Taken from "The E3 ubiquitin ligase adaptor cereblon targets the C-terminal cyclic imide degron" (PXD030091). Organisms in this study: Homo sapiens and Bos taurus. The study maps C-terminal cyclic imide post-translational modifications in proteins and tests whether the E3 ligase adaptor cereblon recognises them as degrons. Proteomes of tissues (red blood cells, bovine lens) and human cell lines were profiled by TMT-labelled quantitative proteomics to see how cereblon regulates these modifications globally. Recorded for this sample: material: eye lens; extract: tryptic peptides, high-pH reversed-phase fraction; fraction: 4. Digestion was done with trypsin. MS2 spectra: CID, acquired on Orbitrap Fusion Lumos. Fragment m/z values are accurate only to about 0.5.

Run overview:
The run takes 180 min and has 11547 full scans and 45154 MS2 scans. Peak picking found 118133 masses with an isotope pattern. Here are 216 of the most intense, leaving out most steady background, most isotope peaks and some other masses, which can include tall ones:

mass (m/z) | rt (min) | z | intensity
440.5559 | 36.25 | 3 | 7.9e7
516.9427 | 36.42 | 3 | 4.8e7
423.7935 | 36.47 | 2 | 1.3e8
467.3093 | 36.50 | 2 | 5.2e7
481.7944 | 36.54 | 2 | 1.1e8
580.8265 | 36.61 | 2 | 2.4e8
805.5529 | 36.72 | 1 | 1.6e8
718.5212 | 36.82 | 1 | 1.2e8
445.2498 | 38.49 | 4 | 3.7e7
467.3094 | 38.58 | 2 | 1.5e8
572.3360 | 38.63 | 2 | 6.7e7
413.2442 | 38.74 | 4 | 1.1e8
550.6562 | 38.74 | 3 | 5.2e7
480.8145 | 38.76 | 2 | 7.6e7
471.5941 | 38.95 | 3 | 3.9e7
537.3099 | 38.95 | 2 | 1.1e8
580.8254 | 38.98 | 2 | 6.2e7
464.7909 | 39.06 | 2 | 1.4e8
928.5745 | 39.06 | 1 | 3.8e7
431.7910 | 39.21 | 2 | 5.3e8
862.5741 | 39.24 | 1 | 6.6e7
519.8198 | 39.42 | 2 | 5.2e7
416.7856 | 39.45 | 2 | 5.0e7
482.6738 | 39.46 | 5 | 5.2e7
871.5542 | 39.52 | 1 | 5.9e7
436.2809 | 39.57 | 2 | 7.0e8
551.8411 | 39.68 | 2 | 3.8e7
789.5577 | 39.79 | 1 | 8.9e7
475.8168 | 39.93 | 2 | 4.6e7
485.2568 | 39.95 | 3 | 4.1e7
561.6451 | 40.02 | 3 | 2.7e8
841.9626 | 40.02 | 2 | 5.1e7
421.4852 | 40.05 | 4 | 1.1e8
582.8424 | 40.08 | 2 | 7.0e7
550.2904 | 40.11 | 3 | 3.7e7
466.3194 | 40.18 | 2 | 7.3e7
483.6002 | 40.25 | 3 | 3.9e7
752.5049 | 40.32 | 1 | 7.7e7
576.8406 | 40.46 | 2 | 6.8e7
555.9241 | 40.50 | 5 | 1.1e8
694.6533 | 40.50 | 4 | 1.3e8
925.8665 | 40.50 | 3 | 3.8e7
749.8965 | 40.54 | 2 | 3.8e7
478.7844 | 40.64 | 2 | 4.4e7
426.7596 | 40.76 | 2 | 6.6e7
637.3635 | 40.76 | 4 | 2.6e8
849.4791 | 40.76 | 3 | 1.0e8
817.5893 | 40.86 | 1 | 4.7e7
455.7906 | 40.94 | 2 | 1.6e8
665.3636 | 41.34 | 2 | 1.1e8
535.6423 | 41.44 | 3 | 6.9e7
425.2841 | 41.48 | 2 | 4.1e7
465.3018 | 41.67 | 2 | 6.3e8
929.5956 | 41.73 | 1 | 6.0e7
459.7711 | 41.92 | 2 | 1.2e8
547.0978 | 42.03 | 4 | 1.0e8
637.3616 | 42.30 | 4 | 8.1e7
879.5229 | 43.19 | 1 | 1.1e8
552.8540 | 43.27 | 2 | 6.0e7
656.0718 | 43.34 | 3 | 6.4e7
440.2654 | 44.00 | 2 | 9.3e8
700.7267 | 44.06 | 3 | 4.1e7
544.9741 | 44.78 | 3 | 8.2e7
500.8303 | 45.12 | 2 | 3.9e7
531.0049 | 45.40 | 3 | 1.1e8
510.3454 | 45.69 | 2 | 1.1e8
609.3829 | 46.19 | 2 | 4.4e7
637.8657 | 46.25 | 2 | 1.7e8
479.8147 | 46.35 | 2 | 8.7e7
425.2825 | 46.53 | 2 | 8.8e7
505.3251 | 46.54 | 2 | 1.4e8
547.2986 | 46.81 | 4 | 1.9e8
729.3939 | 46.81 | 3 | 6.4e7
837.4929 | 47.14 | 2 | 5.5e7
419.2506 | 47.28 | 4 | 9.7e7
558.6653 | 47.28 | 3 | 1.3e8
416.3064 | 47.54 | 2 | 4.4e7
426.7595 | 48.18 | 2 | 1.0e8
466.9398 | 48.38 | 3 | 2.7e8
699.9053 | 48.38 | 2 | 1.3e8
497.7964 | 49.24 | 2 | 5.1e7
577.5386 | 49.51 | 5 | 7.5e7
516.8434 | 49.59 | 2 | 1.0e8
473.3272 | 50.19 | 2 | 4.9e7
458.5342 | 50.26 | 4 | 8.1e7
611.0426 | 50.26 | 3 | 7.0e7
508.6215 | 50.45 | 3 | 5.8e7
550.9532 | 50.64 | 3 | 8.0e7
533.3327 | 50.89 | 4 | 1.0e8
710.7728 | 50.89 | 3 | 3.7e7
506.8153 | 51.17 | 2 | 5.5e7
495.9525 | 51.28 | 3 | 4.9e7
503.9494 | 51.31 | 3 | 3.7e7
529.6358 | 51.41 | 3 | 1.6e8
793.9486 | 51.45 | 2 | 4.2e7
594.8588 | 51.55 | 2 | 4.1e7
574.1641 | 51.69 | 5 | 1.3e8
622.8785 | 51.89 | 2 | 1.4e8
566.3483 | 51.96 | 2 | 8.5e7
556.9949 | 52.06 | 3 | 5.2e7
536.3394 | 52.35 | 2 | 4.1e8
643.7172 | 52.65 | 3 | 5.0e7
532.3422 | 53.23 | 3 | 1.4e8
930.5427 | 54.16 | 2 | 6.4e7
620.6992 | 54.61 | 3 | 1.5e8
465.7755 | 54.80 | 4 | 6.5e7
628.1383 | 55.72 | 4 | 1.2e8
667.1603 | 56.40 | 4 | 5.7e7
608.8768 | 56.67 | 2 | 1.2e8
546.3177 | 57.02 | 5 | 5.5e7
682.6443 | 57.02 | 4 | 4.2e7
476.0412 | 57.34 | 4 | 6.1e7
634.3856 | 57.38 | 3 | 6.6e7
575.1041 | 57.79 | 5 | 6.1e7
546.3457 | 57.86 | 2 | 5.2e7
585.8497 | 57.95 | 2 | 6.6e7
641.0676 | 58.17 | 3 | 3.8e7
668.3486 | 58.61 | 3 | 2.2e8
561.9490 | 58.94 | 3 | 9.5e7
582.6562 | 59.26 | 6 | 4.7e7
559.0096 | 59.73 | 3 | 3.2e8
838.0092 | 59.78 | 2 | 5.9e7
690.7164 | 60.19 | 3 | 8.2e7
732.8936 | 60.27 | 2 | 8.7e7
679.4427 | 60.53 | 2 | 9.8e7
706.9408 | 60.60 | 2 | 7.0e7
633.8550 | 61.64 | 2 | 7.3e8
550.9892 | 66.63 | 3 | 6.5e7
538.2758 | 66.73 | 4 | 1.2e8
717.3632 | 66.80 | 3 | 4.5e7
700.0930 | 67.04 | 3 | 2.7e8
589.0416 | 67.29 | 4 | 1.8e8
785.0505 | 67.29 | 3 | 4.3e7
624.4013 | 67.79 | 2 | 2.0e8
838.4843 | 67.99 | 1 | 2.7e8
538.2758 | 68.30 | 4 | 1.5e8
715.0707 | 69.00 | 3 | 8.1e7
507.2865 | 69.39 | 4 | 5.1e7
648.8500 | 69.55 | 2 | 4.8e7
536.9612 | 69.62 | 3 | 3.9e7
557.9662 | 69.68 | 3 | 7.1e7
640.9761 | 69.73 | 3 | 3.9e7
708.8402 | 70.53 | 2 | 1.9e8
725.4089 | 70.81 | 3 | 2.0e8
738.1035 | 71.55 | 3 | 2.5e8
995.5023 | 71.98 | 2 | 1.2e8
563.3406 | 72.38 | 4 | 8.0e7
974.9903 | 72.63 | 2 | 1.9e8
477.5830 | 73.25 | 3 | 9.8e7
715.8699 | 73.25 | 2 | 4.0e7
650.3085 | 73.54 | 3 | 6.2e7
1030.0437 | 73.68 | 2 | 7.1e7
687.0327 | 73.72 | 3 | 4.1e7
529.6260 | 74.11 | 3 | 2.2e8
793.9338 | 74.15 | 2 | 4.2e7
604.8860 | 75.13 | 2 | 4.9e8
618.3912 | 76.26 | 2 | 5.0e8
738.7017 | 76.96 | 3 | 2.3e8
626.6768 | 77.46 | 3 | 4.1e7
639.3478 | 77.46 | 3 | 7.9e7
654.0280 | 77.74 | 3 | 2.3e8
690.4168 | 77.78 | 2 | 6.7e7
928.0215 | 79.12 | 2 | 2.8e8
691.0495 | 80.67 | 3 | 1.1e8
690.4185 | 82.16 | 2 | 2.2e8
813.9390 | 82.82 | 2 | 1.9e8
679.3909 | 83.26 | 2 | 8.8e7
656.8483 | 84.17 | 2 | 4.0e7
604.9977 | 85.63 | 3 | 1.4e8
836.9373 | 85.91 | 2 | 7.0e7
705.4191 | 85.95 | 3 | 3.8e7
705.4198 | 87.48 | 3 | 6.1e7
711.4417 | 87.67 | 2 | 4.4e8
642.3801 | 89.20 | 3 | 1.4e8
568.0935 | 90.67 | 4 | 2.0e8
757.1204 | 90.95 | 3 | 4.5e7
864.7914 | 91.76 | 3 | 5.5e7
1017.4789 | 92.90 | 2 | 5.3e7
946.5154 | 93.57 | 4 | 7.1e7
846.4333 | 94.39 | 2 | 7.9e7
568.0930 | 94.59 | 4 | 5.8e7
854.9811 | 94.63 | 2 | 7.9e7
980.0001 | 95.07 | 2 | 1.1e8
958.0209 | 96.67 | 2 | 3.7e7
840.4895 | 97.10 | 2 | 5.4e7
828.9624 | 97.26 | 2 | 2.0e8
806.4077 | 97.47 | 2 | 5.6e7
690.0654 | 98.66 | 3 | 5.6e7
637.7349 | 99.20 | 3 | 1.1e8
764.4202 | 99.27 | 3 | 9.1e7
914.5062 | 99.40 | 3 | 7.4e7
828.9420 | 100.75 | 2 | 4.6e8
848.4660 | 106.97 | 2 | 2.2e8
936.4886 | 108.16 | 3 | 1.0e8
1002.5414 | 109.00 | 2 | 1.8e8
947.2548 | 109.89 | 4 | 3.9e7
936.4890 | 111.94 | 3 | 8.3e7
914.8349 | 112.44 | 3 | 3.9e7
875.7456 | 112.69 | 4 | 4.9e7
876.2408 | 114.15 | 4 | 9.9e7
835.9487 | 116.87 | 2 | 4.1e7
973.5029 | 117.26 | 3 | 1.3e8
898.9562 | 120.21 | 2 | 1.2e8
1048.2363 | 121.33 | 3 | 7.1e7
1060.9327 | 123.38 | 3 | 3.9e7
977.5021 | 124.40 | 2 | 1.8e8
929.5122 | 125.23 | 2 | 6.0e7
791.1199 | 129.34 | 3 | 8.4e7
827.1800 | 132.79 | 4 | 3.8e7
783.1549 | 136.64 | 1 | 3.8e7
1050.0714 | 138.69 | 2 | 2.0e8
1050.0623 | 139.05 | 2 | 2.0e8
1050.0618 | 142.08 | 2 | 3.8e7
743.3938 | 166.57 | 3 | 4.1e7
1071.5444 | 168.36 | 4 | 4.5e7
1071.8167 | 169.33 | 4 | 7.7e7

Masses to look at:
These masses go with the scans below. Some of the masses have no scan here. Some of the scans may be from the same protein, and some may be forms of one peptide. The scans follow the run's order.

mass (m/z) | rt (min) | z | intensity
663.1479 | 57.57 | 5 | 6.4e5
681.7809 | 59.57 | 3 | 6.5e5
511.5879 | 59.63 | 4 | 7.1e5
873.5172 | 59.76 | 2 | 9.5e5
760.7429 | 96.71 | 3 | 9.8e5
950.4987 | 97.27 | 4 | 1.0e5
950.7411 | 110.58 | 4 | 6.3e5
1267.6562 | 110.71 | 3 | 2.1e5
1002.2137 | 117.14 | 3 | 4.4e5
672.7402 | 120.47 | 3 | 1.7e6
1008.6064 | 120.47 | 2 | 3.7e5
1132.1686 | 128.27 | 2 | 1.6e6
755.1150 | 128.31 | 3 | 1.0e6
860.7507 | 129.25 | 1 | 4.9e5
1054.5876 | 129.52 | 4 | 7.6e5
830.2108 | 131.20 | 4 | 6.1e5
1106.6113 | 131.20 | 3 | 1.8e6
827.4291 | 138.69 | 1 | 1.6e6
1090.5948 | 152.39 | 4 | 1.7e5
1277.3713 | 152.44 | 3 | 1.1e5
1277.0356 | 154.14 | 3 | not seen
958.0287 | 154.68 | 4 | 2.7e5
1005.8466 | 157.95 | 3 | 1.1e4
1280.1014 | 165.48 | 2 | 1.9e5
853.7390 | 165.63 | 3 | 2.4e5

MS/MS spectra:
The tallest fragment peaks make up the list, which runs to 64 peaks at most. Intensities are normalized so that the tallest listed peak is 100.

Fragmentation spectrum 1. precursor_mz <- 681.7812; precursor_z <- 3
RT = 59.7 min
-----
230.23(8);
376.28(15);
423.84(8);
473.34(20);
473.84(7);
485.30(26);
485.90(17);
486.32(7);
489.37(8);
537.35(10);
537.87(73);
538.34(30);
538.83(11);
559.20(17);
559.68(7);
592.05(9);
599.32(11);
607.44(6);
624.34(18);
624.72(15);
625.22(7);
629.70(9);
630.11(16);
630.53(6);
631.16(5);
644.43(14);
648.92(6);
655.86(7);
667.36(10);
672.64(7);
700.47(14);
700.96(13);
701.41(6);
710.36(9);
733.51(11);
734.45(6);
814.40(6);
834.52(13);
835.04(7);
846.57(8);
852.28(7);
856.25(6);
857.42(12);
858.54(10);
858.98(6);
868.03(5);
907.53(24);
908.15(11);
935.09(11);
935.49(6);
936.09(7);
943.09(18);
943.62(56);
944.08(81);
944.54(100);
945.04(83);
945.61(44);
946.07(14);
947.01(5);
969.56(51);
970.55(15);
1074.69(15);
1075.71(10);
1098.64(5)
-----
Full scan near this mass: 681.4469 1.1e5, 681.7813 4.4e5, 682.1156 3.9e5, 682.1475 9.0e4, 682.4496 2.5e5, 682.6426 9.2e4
Putative IDs:
1. [+229.1629]-GK[+229.1629]PLDEVLK[+229.1629]K[+229.1629], very strong, 99%
Protein: Annexin A1 (ANXA1, P46193)
Annotated peaks:
| m/z | ion |
|---|---|
| 376.28 | y1 |
| 733.51 | y2 |
| 846.57 | y3 |
| 423.84 | y3(2+) |
| 473.34 | y4(2+) |
| 1074.69 | y5 |
| 537.87 | y5(2+) |
| 700.47 | y8(2+) |
| 644.43 | b2 |
| 969.56 | b5 |
| 485.30 | b5(2+) |
| 1098.64 | b6 |
| 599.32 | b7(2+) |
| 655.86 | b8(2+) |
| 834.52 | b9(2+) |
| 734.45 | y2 13C |
| 970.55 | b5 13C |
| 1075.71 | y5 13C |

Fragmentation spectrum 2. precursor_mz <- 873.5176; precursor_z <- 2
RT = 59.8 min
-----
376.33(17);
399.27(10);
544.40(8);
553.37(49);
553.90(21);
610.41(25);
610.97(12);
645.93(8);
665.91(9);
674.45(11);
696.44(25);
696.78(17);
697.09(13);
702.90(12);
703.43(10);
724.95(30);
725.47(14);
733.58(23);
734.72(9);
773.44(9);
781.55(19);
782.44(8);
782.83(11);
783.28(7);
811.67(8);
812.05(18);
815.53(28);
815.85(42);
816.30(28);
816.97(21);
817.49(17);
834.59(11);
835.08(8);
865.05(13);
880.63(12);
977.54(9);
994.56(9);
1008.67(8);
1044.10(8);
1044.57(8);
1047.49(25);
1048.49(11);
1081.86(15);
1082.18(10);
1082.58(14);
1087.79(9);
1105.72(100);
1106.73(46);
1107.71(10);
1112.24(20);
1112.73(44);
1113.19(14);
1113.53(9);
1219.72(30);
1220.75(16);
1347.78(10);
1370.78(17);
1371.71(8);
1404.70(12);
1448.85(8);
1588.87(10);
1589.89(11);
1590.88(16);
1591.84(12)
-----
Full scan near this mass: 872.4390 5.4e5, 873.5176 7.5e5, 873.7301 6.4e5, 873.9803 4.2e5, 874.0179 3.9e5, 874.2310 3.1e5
Putative IDs:
1. [+42.0106]-AALTQNPQFK[+229.1629]K[+229.1629], very strong, 99%
Protein: Glucose-6-phosphate isomerase (GPI, Q3ZBD7)
Annotated peaks:
| m/z | ion |
|---|---|
| 376.33 | y1 |
| 733.58 | y2 |
| 880.63 | y3 |
| 1008.67 | y4 |
| 1105.72 | y5 |
| 553.37 | y5(2+) |
| 1219.72 | y6 |
| 610.41 | y6(2+) |
| 1347.78 | y7 |
| 674.45 | y7(2+) |
| 1448.85 | y8 |
| 724.95 | y8(2+) |
| 781.55 | y9(2+) |
| 399.27 | b4 |
| 1370.78 | b10 |
| 544.40 | y5-H2O(2+) |
| 734.72 | y2 13C |
| 1106.73 | y5 13C |
| 1220.75 | y6 13C |
| 1371.71 | b10 13C |

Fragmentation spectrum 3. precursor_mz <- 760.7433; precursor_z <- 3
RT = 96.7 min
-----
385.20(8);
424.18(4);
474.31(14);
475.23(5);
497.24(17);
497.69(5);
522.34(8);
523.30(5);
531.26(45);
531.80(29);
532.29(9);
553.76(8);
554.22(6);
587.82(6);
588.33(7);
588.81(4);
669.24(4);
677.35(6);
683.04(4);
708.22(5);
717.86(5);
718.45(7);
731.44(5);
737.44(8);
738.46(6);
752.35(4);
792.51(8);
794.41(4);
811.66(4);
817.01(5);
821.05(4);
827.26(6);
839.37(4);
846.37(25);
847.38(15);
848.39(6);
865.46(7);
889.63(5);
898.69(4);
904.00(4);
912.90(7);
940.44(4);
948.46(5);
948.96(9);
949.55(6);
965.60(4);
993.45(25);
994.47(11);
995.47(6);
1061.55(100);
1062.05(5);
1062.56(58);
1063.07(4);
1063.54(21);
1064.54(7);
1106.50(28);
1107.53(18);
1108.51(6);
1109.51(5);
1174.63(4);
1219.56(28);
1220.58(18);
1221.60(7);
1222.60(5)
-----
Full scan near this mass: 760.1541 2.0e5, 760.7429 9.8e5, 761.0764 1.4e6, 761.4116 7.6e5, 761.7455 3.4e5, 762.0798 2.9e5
Putative IDs:
1. [+229.1629]-MIPC[+57.0215]DFLIPVQSQHPIR, very strong, 99%
Protein: Glucose-6-phosphate isomerase (GPI, Q3ZBD7)
Annotated peaks:
| m/z | ion |
|---|---|
| 385.20 | y3 |
| 522.34 | y4 |
| 737.44 | y6 |
| 865.46 | y7 |
| 1061.55 | y9 |
| 531.26 | y9(2+) |
| 1174.63 | y10 |
| 587.82 | y10(2+) |
| 717.86 | y12(2+) |
| 904.00 | y15(2+) |
| 474.31 | b2 |
| 731.44 | b4 |
| 846.37 | b5 |
| 993.45 | b6 |
| 497.24 | b6(2+) |
| 1106.50 | b7 |
| 553.76 | b7(2+) |
| 1219.56 | b8 |
| 948.96 | b14(2+) |
| 475.23 | b2 13C |
| 847.38 | b5 13C |
| 994.47 | b6 13C |
| 1107.53 | b7 13C |
| 1220.58 | b8 13C |

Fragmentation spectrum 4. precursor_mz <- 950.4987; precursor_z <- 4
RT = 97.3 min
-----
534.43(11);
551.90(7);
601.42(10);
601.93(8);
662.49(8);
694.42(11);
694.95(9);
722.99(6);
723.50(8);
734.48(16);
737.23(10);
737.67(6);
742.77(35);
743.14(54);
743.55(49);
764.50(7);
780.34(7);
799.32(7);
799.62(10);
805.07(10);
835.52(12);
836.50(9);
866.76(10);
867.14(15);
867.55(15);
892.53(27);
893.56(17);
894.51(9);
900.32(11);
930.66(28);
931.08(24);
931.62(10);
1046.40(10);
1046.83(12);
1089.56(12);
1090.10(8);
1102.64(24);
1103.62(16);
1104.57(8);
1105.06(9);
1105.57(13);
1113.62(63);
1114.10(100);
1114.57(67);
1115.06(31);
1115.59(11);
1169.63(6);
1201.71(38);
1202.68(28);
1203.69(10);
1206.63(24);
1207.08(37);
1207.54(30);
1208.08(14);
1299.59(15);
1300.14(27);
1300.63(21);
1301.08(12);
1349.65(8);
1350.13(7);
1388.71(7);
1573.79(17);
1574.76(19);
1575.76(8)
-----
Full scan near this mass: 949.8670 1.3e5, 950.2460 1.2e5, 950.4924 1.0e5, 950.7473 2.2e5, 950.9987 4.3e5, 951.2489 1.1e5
Putative IDs:
1. [+229.1629]-VNYQTGPIVWGEPGTNGQHAFYQLIHQGTK[+229.1629], strong, 90%
Protein: Glucose-6-phosphate isomerase (GPI, Q3ZBD7)
Annotated peaks:
| m/z | ion |
|---|---|
| 534.43 | y3 |
| 662.49 | y4 |
| 799.62 | y5 |
| 1113.62 | y18(2+) |
| 743.14 | y18(3+) |
| 1207.08 | y20(2+) |
| 805.07 | y20(3+) |
| 1300.14 | y21(2+) |
| 867.14 | y21(3+) |
| 1349.65 | y22(2+) |
| 734.48 | b4 |
| 835.52 | b5 |
| 892.53 | b6 |
| 1102.64 | b8 |
| 551.90 | b8(2+) |
| 1201.71 | b9 |
| 722.99 | b11(2+) |
| 1573.79 | b12 |
| 1046.83 | b26(3+) |
| 1089.56 | b27(3+) |
| 893.56 | b6 13C |
| 1103.62 | b8 13C |
| 1202.68 | b9 13C |
| 1574.76 | b12 13C |

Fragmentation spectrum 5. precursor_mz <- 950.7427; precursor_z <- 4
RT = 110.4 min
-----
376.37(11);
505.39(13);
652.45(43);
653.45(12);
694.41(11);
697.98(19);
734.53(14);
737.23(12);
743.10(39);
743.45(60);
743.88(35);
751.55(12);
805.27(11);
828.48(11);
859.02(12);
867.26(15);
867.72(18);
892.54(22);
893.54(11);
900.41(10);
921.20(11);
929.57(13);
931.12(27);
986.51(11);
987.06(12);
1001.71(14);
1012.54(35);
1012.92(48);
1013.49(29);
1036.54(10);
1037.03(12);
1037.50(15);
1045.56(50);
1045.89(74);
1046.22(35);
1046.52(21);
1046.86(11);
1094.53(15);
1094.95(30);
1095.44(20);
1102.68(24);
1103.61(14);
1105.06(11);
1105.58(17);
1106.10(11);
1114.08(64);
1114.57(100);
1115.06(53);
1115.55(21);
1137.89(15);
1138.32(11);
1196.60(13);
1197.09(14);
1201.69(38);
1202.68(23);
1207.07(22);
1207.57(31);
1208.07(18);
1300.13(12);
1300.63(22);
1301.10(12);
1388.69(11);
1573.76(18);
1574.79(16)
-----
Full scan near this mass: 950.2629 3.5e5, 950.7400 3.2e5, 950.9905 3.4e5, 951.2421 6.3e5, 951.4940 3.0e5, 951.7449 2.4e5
Putative IDs:
1. [+229.1629]-VNYQTGPIVWGEPGTN[+0.9840]GQHAFYQLIHQGTK[+229.1629], very weak, 30%
2. [+229.1629]-VNYQTGPIVWGEPGTNGQHAFYQLIHQ[+0.9840]GTK[+229.1629], very weak, 25%
3. [+229.1629]-VNYQTGPIVWGEPGTNGQHAFYQ[+0.9840]LIHQGTK[+229.1629], very weak, 15%
4. [+229.1629]-VNYQTGPIVWGEPGTNGQ[+0.9840]HAFYQLIHQGTK[+229.1629], very weak, 10%
5. another sequence or form, very weak, 20%
The peaks do not settle the modification site.
Protein: Glucose-6-phosphate isomerase (GPI, Q3ZBD7)
Annotated peaks, assuming the first:
| m/z | ion |
|---|---|
| 376.37 | y1 |
| 986.51 | y15(2+) |
| 1037.50 | y16(2+) |
| 1114.57 | y18(2+) |
| 743.45 | y18(3+) |
| 1207.57 | y20(2+) |
| 805.27 | y20(3+) |
| 1300.63 | y21(2+) |
| 867.26 | y21(3+) |
| 734.53 | b4 |
| 892.54 | b6 |
| 1102.68 | b8 |
| 1201.69 | b9 |
| 1573.76 | b12 |
| 900.41 | y22(3+) or y13(2+) |
| 893.54 | b6 13C |
| 1103.61 | b8 13C |
| 1202.68 | b9 13C |
| 1574.79 | b12 13C |

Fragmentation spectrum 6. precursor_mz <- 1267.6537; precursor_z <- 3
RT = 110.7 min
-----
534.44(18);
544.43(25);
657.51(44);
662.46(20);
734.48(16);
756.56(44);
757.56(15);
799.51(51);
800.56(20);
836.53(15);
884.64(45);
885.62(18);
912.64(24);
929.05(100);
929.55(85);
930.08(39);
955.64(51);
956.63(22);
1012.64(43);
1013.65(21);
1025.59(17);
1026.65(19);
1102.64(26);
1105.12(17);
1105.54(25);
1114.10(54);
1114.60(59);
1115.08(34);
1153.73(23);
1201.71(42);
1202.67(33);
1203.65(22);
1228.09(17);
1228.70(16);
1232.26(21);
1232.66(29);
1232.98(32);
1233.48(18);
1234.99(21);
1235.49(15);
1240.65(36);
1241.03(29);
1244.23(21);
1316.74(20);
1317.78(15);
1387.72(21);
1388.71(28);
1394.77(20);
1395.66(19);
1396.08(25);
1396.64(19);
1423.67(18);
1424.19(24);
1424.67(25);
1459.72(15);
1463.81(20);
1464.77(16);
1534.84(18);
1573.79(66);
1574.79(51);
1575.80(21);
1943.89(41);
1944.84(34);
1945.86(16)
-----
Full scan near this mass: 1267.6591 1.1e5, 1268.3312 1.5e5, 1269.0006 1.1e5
Putative IDs:
1. [+229.1629]-VNYQTGPIVWGEPGTN[+0.9840]GQHAFYQLIHQGTK[+229.1629] picked at isotope +1, strong, 90%
Protein: Glucose-6-phosphate isomerase (GPI, Q3ZBD7)
Annotated peaks:
| m/z | ion |
|---|---|
| 534.44 | y3 |
| 662.46 | y4 |
| 799.51 | y5 |
| 912.64 | y6 |
| 1025.59 | y7 |
| 1153.73 | y8 |
| 1316.74 | y9 |
| 1463.81 | y10 |
| 1534.84 | y11 |
| 836.53 | y12(2+) |
| 929.05 | y14(2+) |
| 1114.10 | y18(2+) |
| 734.48 | b4 |
| 1102.64 | b8 |
| 1201.71 | b9 |
| 1387.72 | b10 |
| 1573.79 | b12 |
| 1943.89 | b16 |
| 1105.12 | y18-H2O(2+) |
| 800.56 | y5 13C |
| 1202.67 | b9 13C |
| 1317.78 | y9 13C |
| 1464.77 | y10 13C |
| 1574.79 | b12 13C |
| 1944.84 | b16 13C |

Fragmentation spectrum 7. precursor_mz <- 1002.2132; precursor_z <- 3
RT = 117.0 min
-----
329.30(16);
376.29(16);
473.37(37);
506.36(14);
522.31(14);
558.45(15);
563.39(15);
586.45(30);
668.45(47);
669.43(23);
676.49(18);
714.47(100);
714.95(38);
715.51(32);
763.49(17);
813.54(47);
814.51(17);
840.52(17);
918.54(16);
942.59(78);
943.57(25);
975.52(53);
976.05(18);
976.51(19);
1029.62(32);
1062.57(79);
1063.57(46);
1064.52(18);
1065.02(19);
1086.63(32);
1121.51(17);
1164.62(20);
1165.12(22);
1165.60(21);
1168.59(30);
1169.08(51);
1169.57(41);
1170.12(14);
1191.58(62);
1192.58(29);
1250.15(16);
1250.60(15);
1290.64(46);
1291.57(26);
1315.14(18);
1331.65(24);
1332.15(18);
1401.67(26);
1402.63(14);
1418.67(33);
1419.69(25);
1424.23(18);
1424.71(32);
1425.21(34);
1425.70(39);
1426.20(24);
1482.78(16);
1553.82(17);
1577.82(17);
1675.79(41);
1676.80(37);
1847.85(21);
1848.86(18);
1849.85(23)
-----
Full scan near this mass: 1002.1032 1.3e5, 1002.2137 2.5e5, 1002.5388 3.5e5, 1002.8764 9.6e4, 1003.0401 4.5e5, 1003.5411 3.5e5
Putative IDs:
1. [+229.1629]-LYGISLC[+57.0215]Q[+0.9840]AILDETK[+229.1629]GDYEK[+229.1629], strong, 90%
Protein: Annexin A1 (ANXA1, P46193)
Annotated peaks:
| m/z | ion |
|---|---|
| 376.29 | y1 |
| 668.45 | y3 |
| 840.52 | y5 |
| 714.47 | y8(2+) |
| 1065.02 | y14(2+) |
| 1121.51 | y15(2+) |
| 1165.12 | y16(2+) |
| 1250.15 | y18(2+) |
| 1332.15 | y19(2+) |
| 506.36 | b2 |
| 563.39 | b3 |
| 676.49 | b4 |
| 763.49 | b5 |
| 1165.60 | b8 |
| 1577.82 | b12 |
| 1169.08 | b17(2+) |
| 1315.14 | b19(2+) |
| 976.05 | y13-H2O(2+) |
| 669.43 | y3 13C |

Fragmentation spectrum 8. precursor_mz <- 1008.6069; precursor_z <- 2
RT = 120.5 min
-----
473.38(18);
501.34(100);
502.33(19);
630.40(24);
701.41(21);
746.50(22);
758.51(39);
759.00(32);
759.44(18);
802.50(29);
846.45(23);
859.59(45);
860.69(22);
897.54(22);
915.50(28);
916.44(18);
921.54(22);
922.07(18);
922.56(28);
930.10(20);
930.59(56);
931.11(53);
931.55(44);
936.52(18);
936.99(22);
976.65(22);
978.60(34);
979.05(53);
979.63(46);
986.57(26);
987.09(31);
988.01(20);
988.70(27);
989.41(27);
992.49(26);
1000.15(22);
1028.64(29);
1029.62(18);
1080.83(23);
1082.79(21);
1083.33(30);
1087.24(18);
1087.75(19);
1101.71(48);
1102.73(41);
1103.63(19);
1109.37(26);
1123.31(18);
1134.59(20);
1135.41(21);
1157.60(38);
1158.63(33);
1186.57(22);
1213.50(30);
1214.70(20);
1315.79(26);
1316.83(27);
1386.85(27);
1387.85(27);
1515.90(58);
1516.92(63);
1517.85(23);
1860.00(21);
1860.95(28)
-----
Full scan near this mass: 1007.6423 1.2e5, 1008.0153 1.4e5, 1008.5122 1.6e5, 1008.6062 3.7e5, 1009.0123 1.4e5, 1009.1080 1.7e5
Putative IDs:
1. [+229.1629]-GVDEATIIEILTK[+229.1629]R, very strong, 99%
Protein: Annexin A1 (ANXA1, P46193)
Annotated peaks:
| m/z | ion |
|---|---|
| 746.50 | y4 |
| 859.59 | y5 |
| 988.70 | y6 |
| 1101.71 | y7 |
| 1315.79 | y9 |
| 1386.85 | y10 |
| 1515.90 | y11 |
| 758.51 | y11(2+) |
| 501.34 | b3 |
| 630.40 | b4 |
| 701.41 | b5 |
| 802.50 | b6 |
| 915.50 | b7 |
| 1028.64 | b8 |
| 1157.60 | b9 |
| 921.54 | b13(2+) |
| 897.54 | b7-H2O |
| 473.38 | a3 |
| 502.33 | b3 13C |
| 860.69 | y5 13C |
| 916.44 | b7 13C |
| 1029.62 | b8 13C |
| 1102.73 | y7 13C |
| 1158.63 | b9 13C |
| 1387.85 | y10 13C |
| 1516.92 | y11 13C |

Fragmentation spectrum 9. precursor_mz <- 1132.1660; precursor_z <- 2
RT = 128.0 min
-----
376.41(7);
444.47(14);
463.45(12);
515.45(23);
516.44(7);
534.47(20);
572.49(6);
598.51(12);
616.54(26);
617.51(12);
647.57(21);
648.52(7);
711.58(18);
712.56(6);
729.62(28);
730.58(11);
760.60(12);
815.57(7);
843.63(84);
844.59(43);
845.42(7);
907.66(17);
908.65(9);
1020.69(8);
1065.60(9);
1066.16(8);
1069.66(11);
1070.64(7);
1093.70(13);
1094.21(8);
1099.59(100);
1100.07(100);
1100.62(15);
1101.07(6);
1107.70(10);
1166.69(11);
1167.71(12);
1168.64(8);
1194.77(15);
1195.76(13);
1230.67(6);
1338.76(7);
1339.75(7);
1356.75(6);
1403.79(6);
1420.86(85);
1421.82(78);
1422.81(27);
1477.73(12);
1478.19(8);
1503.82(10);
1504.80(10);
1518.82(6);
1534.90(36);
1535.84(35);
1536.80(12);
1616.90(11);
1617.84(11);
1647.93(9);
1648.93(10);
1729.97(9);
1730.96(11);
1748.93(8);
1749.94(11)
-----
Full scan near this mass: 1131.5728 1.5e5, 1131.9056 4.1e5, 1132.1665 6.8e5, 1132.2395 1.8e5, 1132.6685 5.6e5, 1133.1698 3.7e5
Putative IDs:
1. [+229.1629]-TLATLNPESSLFIIASK[+229.1629], very strong, 99%
Protein: Glucose-6-phosphate isomerase (GPI, Q3ZBD7)
Annotated peaks:
| m/z | ion |
|---|---|
| 376.41 | y1 |
| 463.45 | y2 |
| 534.47 | y3 |
| 647.57 | y4 |
| 760.60 | y5 |
| 907.66 | y6 |
| 1020.69 | y7 |
| 1107.70 | y8 |
| 1194.77 | y9 |
| 1420.86 | y11 |
| 1534.90 | y12 |
| 1647.93 | y13 |
| 444.47 | b2 |
| 515.45 | b3 |
| 616.54 | b4 |
| 729.62 | b5 |
| 843.63 | b6 |
| 1069.66 | b8 |
| 1356.75 | b11 |
| 1503.82 | b12 |
| 1616.90 | b13 |
| 1729.97 | b14 |
| 1403.79 | y11-NH3 |
| 598.51 | b4-H2O |
| 711.58 | b5-H2O |
| 1338.76 | b11-H2O |
| 617.51 | b4 13C |
| 648.52 | y4 13C |
| 730.58 | b5 13C |
| 844.59 | b6 13C |
| 908.65 | y6 13C |
| 1070.64 | b8 13C |
| 1195.76 | y9 13C |
| 1421.82 | y11 13C |
| 1504.80 | b12 13C |
| 1535.84 | y12 13C |
| 1617.84 | b13 13C |
| 1648.93 | y13 13C |

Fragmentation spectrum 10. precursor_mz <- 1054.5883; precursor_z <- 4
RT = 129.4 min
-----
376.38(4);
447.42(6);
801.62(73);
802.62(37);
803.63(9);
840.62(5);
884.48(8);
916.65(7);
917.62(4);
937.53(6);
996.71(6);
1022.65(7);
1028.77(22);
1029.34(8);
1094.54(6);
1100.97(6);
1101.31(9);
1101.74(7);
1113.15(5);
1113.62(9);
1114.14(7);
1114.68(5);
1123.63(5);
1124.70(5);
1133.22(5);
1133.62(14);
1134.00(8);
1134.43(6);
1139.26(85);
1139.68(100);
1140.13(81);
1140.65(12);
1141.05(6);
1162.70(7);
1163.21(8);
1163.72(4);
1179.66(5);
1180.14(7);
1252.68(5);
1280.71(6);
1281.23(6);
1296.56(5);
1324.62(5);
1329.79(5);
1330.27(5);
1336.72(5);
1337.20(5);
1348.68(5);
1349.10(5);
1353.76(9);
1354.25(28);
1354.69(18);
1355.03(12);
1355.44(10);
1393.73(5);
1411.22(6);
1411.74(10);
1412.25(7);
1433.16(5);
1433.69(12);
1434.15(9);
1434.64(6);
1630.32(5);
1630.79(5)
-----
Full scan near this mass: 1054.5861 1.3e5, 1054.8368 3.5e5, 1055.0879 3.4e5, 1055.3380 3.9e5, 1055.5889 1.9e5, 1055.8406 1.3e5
Putative IDs:
1. [+229.1629]-TFTTQETITNAETAK[+229.1629]EWFLLSAK[+229.1629]DPSAVAK[+229.1629], strong, 90%
Protein: Glucose-6-phosphate isomerase (GPI, Q3ZBD7)
Annotated peaks:
| m/z | ion |
|---|---|
| 376.38 | y1 |
| 447.42 | y2 |
| 801.62 | y6 |
| 916.65 | y7 |
| 937.53 | b6 |
| 1252.68 | b9 |
| 1113.15 | b16(2+) |
| 1139.26 | b24(3+) |
| 1133.62 | b8-H2O |
| 1348.68 | b10-H2O |
| 1123.63 | a8 |
| 802.62 | y6 13C |
| 917.62 | y7 13C |

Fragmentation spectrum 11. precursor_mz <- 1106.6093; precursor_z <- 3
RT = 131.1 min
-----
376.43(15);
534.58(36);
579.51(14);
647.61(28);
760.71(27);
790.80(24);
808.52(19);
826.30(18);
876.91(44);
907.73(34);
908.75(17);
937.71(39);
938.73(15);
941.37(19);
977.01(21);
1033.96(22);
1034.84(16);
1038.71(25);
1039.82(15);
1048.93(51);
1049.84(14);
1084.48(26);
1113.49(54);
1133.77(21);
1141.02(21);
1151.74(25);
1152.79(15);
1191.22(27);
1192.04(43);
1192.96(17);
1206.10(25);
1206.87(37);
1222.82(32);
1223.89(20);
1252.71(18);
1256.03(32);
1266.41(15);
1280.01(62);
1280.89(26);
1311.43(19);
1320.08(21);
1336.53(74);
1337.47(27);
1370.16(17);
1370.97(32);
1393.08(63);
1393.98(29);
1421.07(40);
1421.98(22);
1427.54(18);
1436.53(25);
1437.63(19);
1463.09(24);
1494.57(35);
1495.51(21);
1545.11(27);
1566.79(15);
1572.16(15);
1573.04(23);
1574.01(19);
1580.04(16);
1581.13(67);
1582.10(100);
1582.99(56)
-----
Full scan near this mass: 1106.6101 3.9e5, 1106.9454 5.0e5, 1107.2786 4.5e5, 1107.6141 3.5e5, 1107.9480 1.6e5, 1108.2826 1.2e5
Against scan 10, the neutral mass is about 897.52 Da lighter. Shared peaks include that scan's b6, b9, b16(2+) and y1.
Putative IDs:
1. [+229.1629]-TFTTQETITNAETAK[+229.1629]EWFLLSAK[+229.1629], very strong, 99%
Protein: Glucose-6-phosphate isomerase (GPI, Q3ZBD7)
Annotated peaks:
| m/z | ion |
|---|---|
| 376.43 | y1 |
| 534.58 | y3 |
| 647.61 | y4 |
| 760.71 | y5 |
| 907.73 | y6 |
| 1222.82 | y8 |
| 1580.04 | y9 |
| 790.80 | y9(2+) |
| 876.91 | y11(2+) |
| 941.37 | y12(2+) |
| 977.01 | y13(2+) |
| 1033.96 | y14(2+) |
| 1084.48 | y15(2+) |
| 1141.02 | y16(2+) |
| 1191.22 | y17(2+) |
| 1256.03 | y18(2+) |
| 1320.08 | y19(2+) |
| 1421.07 | y21(2+) |
| 1494.57 | y22(2+) |
| 579.51 | b3 |
| 808.52 | b5 |
| 937.71 | b6 |
| 1038.71 | b7 |
| 1151.74 | b8 |
| 1252.71 | b9 |
| 1048.93 | b15(2+) |
| 1113.49 | b16(2+) |
| 1280.01 | b18(2+) |
| 1336.53 | b19(2+) |
| 1393.08 | b20(2+) |
| 1436.53 | b21(2+) |
| 1133.77 | b8-H2O |
| 1427.54 | b21-H2O(2+) |
| 1463.09 | b22-H2O(2+) |
| 908.75 | y6 13C |
| 938.73 | b6 13C |
| 1039.82 | b7 13C |
| 1152.79 | b8 13C |
| 1223.89 | y8 13C |

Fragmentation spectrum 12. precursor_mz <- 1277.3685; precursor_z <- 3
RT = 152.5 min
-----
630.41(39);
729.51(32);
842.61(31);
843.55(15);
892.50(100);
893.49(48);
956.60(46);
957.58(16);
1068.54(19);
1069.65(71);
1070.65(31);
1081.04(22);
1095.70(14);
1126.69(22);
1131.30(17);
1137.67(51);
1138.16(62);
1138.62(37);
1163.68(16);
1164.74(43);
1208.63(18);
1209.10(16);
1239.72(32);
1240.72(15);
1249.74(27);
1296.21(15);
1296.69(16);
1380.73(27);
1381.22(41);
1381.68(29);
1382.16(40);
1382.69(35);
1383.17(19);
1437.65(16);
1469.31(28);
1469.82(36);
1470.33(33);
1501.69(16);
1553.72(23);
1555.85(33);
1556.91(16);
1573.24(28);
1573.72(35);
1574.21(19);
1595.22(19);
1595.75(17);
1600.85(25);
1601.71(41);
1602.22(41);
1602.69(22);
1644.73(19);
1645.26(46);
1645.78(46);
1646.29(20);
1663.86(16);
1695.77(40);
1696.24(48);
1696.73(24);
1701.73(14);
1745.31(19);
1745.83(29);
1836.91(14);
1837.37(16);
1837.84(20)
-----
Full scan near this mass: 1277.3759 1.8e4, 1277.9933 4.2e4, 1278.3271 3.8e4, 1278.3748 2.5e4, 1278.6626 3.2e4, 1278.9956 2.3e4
Putative IDs:
1. [+229.1629]-AITDVINIGIGGSDLGPLMVTEALK[+229.1629]PYSSEGPR picked at isotope +1, strong, 90%
Protein: Glucose-6-phosphate isomerase (GPI, Q3ZBD7)
Annotated peaks:
| m/z | ion |
|---|---|
| 892.50 | y8 |
| 1249.74 | y9 |
| 1663.86 | y13 |
| 1081.04 | y18(2+) |
| 1137.67 | y19(2+) |
| 1381.22 | y25(2+) |
| 1437.65 | y26(2+) |
| 1600.85 | y29(2+) |
| 630.41 | b4 |
| 729.51 | b5 |
| 842.61 | b6 |
| 956.60 | b7 |
| 1069.65 | b8 |
| 1126.69 | b9 |
| 1239.72 | b10 |
| 1296.69 | b11 |
| 1555.85 | b14 |
| 1469.82 | b25(2+) |
| 843.55 | b6 13C |
| 893.49 | y8 13C |
| 957.58 | b7 13C |
| 1070.65 | b8 13C |
| 1240.72 | b10 13C |
| 1556.91 | b14 13C |

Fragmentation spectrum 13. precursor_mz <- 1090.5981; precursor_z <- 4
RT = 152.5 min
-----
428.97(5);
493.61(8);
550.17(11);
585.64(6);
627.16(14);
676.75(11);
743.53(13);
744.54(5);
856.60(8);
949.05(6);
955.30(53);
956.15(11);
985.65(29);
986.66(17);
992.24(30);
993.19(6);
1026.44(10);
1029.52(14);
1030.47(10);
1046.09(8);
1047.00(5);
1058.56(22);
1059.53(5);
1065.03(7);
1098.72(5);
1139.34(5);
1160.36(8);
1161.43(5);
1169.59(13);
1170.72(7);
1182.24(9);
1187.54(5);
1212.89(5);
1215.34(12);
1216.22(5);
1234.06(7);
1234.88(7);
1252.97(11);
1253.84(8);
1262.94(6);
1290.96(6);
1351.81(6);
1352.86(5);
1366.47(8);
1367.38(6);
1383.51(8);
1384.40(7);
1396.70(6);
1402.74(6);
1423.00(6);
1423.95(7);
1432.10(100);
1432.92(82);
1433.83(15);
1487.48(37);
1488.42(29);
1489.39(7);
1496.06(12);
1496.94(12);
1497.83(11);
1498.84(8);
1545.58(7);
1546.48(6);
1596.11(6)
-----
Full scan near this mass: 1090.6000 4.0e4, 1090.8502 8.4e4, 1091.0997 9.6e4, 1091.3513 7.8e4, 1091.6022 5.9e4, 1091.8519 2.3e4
Putative IDs:
1. [+229.1629]-LNATNIELATVQPGQNFHMFTK[+229.1629]EELEEVIK[+229.1629]DI, strong, 90%
Protein: Proteasome subunit alpha type-5 (PSMA5, Q5E987)
Annotated peaks:
| m/z | ion |
|---|---|
| 1187.54 | y8 |
| 1026.44 | y13(2+) |
| 1160.36 | y15(2+) |
| 1290.96 | y17(2+) |
| 1383.51 | y19(2+) |
| 1432.10 | y20(2+) |
| 955.30 | y20(3+) |
| 1496.06 | y21(2+) |
| 1545.58 | y22(2+) |
| 1596.11 | y23(2+) |
| 743.53 | b5 |
| 856.60 | b6 |
| 985.65 | b7 |
| 493.61 | b7(2+) |
| 1098.72 | b8 |
| 1169.59 | b9 |
| 1182.24 | b27(3+) |
| 1215.34 | b28(3+) |
| 1252.97 | b29(3+) |
| 1351.81 | b11-H2O |
| 1058.56 | b24(3+) or y23-H2O(3+) |
| 744.54 | b5 13C |
| 986.66 | b7 13C |

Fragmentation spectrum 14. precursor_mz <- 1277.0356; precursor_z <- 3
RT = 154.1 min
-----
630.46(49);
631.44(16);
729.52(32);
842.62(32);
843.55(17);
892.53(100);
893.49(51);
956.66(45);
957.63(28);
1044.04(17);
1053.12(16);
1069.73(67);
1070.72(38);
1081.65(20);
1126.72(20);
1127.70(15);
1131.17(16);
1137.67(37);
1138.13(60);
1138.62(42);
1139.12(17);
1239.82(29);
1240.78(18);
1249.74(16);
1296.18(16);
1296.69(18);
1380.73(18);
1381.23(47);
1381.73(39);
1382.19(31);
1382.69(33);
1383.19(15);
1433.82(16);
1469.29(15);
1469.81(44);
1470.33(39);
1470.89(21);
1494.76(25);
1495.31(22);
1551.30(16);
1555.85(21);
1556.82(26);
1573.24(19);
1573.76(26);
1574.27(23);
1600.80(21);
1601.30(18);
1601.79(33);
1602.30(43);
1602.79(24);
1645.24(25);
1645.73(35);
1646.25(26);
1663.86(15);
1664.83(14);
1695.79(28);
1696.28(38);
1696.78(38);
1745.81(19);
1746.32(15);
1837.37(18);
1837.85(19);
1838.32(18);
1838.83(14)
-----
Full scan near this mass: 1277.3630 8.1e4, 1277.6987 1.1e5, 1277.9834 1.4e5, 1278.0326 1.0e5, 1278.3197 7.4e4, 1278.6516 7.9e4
Putative IDs:
1. [+229.1629]-AITDVINIGIGGSDLGPLMVTEALK[+229.1629]PYSSEGPR, strong, 90%
Protein: Glucose-6-phosphate isomerase (GPI, Q3ZBD7)
Annotated peaks:
| m/z | ion |
|---|---|
| 892.53 | y8 |
| 1249.74 | y9 |
| 1433.82 | y11 |
| 1663.86 | y13 |
| 1137.67 | y19(2+) |
| 1380.73 | y25(2+) |
| 1494.76 | y27(2+) |
| 1551.30 | y28(2+) |
| 1600.80 | y29(2+) |
| 630.46 | b4 |
| 729.52 | b5 |
| 842.62 | b6 |
| 956.66 | b7 |
| 1069.73 | b8 |
| 1126.72 | b9 |
| 1239.82 | b10 |
| 1555.85 | b14 |
| 1469.81 | b25(2+) |
| 631.44 | b4 13C |
| 843.55 | b6 13C |
| 893.49 | y8 13C |
| 957.63 | b7 13C |
| 1070.72 | b8 13C |
| 1127.70 | b9 13C |
| 1240.78 | b10 13C |
| 1664.83 | y13 13C |

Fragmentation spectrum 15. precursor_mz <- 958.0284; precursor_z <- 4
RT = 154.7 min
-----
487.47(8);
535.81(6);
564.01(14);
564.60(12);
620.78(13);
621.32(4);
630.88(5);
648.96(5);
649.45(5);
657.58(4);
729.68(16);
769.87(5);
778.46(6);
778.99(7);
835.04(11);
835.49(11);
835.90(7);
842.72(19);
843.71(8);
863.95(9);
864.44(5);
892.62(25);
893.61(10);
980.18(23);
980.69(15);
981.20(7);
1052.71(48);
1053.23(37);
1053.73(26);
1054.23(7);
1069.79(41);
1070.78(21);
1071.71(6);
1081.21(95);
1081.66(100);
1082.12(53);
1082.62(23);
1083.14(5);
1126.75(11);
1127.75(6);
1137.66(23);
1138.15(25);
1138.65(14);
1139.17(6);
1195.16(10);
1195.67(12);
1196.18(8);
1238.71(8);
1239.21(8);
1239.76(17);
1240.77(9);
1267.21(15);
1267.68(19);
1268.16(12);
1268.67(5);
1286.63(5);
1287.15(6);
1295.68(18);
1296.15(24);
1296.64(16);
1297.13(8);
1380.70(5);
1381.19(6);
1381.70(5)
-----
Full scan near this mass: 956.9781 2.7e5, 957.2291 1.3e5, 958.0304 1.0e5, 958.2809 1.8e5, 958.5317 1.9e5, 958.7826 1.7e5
The same neutral mass as scan 14, in a different charge state. Shared peaks include scan 14's b5, b6, b8, b9, b10, y8, y19(2+) and y25(2+).
Putative IDs:
1. [+229.1629]-AITDVINIGIGGSDLGPLMVTEALK[+229.1629]PYSSEGPR, strong, 90%
Protein: Glucose-6-phosphate isomerase (GPI, Q3ZBD7)
Annotated peaks:
| m/z | ion |
|---|---|
| 892.62 | y8 |
| 1052.71 | y17(2+) |
| 1081.21 | y18(2+) |
| 1137.66 | y19(2+) |
| 1195.16 | y20(2+) |
| 1238.71 | y21(2+) |
| 1267.21 | y22(2+) |
| 1296.15 | y23(2+) |
| 864.44 | y23(3+) |
| 1381.19 | y25(2+) |
| 729.68 | b5 |
| 842.72 | b6 |
| 1069.79 | b8 |
| 1126.75 | b9 |
| 1239.76 | b10 |
| 863.95 | b16(2+) |
| 487.47 | a3 |
| 843.71 | b6 13C |
| 893.61 | y8 13C |
| 1070.78 | b8 13C |
| 1127.75 | b9 13C |
| 1240.77 | b10 13C |

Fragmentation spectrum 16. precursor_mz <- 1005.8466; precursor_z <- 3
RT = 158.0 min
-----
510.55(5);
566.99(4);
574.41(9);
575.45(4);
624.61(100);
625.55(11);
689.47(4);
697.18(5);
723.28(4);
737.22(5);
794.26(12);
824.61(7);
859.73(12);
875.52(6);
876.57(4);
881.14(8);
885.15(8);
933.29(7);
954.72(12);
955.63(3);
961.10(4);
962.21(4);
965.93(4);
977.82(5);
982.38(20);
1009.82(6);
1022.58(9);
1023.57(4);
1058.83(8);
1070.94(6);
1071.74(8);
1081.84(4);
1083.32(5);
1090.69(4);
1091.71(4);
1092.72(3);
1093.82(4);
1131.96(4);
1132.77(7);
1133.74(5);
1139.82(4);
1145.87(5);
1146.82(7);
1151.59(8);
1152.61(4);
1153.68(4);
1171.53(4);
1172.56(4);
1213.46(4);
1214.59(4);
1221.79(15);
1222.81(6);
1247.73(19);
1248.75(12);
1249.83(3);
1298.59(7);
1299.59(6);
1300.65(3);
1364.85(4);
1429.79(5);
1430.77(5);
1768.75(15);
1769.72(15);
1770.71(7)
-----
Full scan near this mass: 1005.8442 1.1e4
Putative IDs:
1. [+229.1629]-VK[+229.1629]EFGIDPQNMFEFWDWVGGR, very strong, 99%
Protein: Glucose-6-phosphate isomerase (GPI, Q3ZBD7)
Annotated peaks:
| m/z | ion |
|---|---|
| 574.41 | y5 |
| 689.47 | y6 |
| 875.52 | y7 |
| 1022.58 | y8 |
| 1151.59 | y9 |
| 1298.59 | y10 |
| 1429.79 | y11 |
| 1768.75 | y14 |
| 885.15 | y14(2+) |
| 510.55 | b5(2+) |
| 1132.77 | b6 |
| 566.99 | b6(2+) |
| 1247.73 | b7 |
| 624.61 | b7(2+) |
| 794.26 | b10(2+) |
| 859.73 | b11(2+) |
| 1221.79 | b16(2+) |
| 575.45 | y5 13C |
| 876.57 | y7 13C |
| 1023.57 | y8 13C |
| 1133.74 | b6 13C |
| 1152.61 | y9 13C |
| 1248.75 | b7 13C |
| 1299.59 | y10 13C |
| 1430.77 | y11 13C |
| 1769.72 | y14 13C |

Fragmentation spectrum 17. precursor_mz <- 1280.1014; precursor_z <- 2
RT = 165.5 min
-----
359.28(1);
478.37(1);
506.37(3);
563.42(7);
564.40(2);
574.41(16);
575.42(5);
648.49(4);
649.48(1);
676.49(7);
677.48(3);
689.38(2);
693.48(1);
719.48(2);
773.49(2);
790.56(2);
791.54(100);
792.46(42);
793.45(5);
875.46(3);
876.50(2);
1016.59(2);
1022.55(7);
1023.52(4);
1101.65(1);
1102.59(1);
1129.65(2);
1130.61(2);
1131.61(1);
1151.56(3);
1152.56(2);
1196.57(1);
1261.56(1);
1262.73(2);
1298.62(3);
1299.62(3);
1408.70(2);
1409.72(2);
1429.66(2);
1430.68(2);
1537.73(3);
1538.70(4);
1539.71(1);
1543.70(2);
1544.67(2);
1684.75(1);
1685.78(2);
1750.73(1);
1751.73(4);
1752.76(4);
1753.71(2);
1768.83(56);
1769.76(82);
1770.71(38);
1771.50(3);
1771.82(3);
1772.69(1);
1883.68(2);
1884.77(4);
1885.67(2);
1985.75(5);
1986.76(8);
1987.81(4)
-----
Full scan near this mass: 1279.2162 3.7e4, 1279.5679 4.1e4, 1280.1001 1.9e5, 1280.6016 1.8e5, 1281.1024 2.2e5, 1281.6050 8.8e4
Relative to scan 16, the neutral mass is about 456.33 Da lighter. Shared peaks include that scan's y5, y6, y7, y8, y9, y10, y11 and y14. Moved by the same mass: that scan's b6 to 676.49 (b4 here), b7 to 791.54 (b5 here).
Putative IDs:
1. [+229.1629]-EFGIDPQNMFEFWDWVGGR, very strong, 99%
Protein: Glucose-6-phosphate isomerase (GPI, Q3ZBD7)
Annotated peaks:
| m/z | ion |
|---|---|
| 574.41 | y5 |
| 689.38 | y6 |
| 875.46 | y7 |
| 1022.55 | y8 |
| 1151.56 | y9 |
| 1298.62 | y10 |
| 1429.66 | y11 |
| 1543.70 | y12 |
| 1768.83 | y14 |
| 359.28 | b1 |
| 506.37 | b2 |
| 563.42 | b3 |
| 676.49 | b4 |
| 791.54 | b5 |
| 1016.59 | b7 |
| 1130.61 | b8 |
| 1408.70 | b10 |
| 1537.73 | b11 |
| 773.49 | b5-H2O |
| 478.37 | a2 |
| 648.49 | a4 |
| 564.40 | b3 13C |
| 575.42 | y5 13C |
| 677.48 | b4 13C |
| 792.46 | b5 13C |
| 876.50 | y7 13C |
| 1023.52 | y8 13C |
| 1131.61 | b8 13C |
| 1152.56 | y9 13C |
| 1299.62 | y10 13C |
| 1409.72 | b10 13C |
| 1430.68 | y11 13C |
| 1538.70 | b11 13C |

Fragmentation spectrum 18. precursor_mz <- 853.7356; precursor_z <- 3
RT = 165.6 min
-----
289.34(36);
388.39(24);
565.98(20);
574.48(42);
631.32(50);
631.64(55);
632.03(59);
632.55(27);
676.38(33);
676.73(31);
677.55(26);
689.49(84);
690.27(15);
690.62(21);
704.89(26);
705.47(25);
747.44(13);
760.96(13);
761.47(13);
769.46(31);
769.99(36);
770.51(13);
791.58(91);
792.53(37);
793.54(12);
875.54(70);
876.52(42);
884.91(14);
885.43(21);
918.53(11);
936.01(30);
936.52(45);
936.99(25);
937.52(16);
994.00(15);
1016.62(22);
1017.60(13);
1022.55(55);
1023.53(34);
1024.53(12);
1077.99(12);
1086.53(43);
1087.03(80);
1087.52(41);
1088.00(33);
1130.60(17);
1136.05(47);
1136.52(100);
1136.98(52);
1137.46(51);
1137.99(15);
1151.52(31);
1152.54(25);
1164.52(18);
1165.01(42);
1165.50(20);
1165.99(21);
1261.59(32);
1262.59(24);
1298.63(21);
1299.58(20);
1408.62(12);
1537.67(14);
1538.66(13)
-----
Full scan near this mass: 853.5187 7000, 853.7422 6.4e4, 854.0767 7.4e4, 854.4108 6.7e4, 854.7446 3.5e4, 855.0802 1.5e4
The same neutral mass as scan 17, in a different charge state and at about the same time. Shared peaks include that scan's b7, b8, y5, y6, y7, y8, y9 and y10.
Putative IDs:
1. [+229.1629]-EFGIDPQNMFEFWDWVGGR, very strong, 99%
Protein: Glucose-6-phosphate isomerase (GPI, Q3ZBD7)
Annotated peaks:
| m/z | ion |
|---|---|
| 289.34 | y3 |
| 388.39 | y4 |
| 574.48 | y5 |
| 689.49 | y6 |
| 875.54 | y7 |
| 1022.55 | y8 |
| 1151.52 | y9 |
| 1298.63 | y10 |
| 884.91 | y14(2+) |
| 676.38 | b4 |
| 791.58 | b5 |
| 1016.62 | b7 |
| 1130.60 | b8 |
| 565.98 | b8(2+) |
| 1261.59 | b9 |
| 631.64 | b9(2+) |
| 704.89 | b10(2+) |
| 769.46 | b11(2+) |
| 936.01 | b13(2+) |
| 1086.53 | b15(2+) |
| 1136.52 | b16(2+) |
| 1165.01 | b17(2+) |
| 792.53 | b5 13C |
| 876.52 | y7 13C |
| 1017.60 | b7 13C |
| 1023.53 | y8 13C |
| 1152.54 | y9 13C |
| 1262.59 | b9 13C |
| 1299.58 | y10 13C |

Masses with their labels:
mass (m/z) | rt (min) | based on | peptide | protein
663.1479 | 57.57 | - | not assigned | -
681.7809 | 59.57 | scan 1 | [+229.1629]-GK[+229.1629]PLDEVLK[+229.1629]K[+229.1629] | ANXA1
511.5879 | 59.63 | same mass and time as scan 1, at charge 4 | [+229.1629]-GK[+229.1629]PLDEVLK[+229.1629]K[+229.1629] | ANXA1
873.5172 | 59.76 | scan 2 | [+42.0106]-AALTQNPQFK[+229.1629]K[+229.1629] | GPI
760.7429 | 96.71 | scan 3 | [+229.1629]-MIPC[+57.0215]DFLIPVQSQHPIR | GPI
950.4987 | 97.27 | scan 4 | [+229.1629]-VNYQTGPIVWGEPGTNGQHAFYQLIHQGTK[+229.1629] | GPI
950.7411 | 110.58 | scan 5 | [+229.1629]-VNYQTGPIVWGEPGTN[+0.9840]GQHAFYQLIHQGTK[+229.1629] (site uncertain) | GPI
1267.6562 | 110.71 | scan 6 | [+229.1629]-VNYQTGPIVWGEPGTN[+0.9840]GQHAFYQLIHQGTK[+229.1629] picked at isotope +1 | GPI
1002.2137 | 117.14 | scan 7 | [+229.1629]-LYGISLC[+57.0215]Q[+0.9840]AILDETK[+229.1629]GDYEK[+229.1629] | ANXA1
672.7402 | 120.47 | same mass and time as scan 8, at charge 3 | [+229.1629]-GVDEATIIEILTK[+229.1629]R | ANXA1
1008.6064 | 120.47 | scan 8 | [+229.1629]-GVDEATIIEILTK[+229.1629]R | ANXA1
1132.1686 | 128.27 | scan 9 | [+229.1629]-TLATLNPESSLFIIASK[+229.1629] | GPI
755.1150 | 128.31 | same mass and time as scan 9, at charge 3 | [+229.1629]-TLATLNPESSLFIIASK[+229.1629] | GPI
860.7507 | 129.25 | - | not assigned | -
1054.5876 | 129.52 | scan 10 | [+229.1629]-TFTTQETITNAETAK[+229.1629]EWFLLSAK[+229.1629]DPSAVAK[+229.1629] | GPI
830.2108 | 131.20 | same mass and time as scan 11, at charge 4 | [+229.1629]-TFTTQETITNAETAK[+229.1629]EWFLLSAK[+229.1629] | GPI
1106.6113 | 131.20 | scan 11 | [+229.1629]-TFTTQETITNAETAK[+229.1629]EWFLLSAK[+229.1629] | GPI
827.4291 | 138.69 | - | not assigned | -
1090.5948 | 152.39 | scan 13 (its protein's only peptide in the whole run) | [+229.1629]-LNATNIELATVQPGQNFHMFTK[+229.1629]EELEEVIK[+229.1629]DI | PSMA5 (rests on one peptide)
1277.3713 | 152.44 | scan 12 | [+229.1629]-AITDVINIGIGGSDLGPLMVTEALK[+229.1629]PYSSEGPR picked at isotope +1 | GPI
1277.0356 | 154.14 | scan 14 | [+229.1629]-AITDVINIGIGGSDLGPLMVTEALK[+229.1629]PYSSEGPR | GPI
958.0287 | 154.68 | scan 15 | [+229.1629]-AITDVINIGIGGSDLGPLMVTEALK[+229.1629]PYSSEGPR | GPI
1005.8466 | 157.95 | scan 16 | [+229.1629]-VK[+229.1629]EFGIDPQNMFEFWDWVGGR | GPI
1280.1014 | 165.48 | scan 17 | [+229.1629]-EFGIDPQNMFEFWDWVGGR | GPI
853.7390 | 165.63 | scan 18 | [+229.1629]-EFGIDPQNMFEFWDWVGGR | GPI

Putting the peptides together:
- Scans 1, 7 and 8: 3 peptides of Annexin A1 (ANXA1, P46193). These scans cover residues 59-72, 89-98 and 318-337 of its 346 residues.
- Scans 2, 3, 4, 5, 6, 9, 10, 11, 12, 14, 15, 16, 17 and 18: 9 peptides of Glucose-6-phosphate isomerase (GPI, Q3ZBD7). These scans cover residues 2-12, 148-180, 195-241, 253-273 and 371-417 of its 557 residues.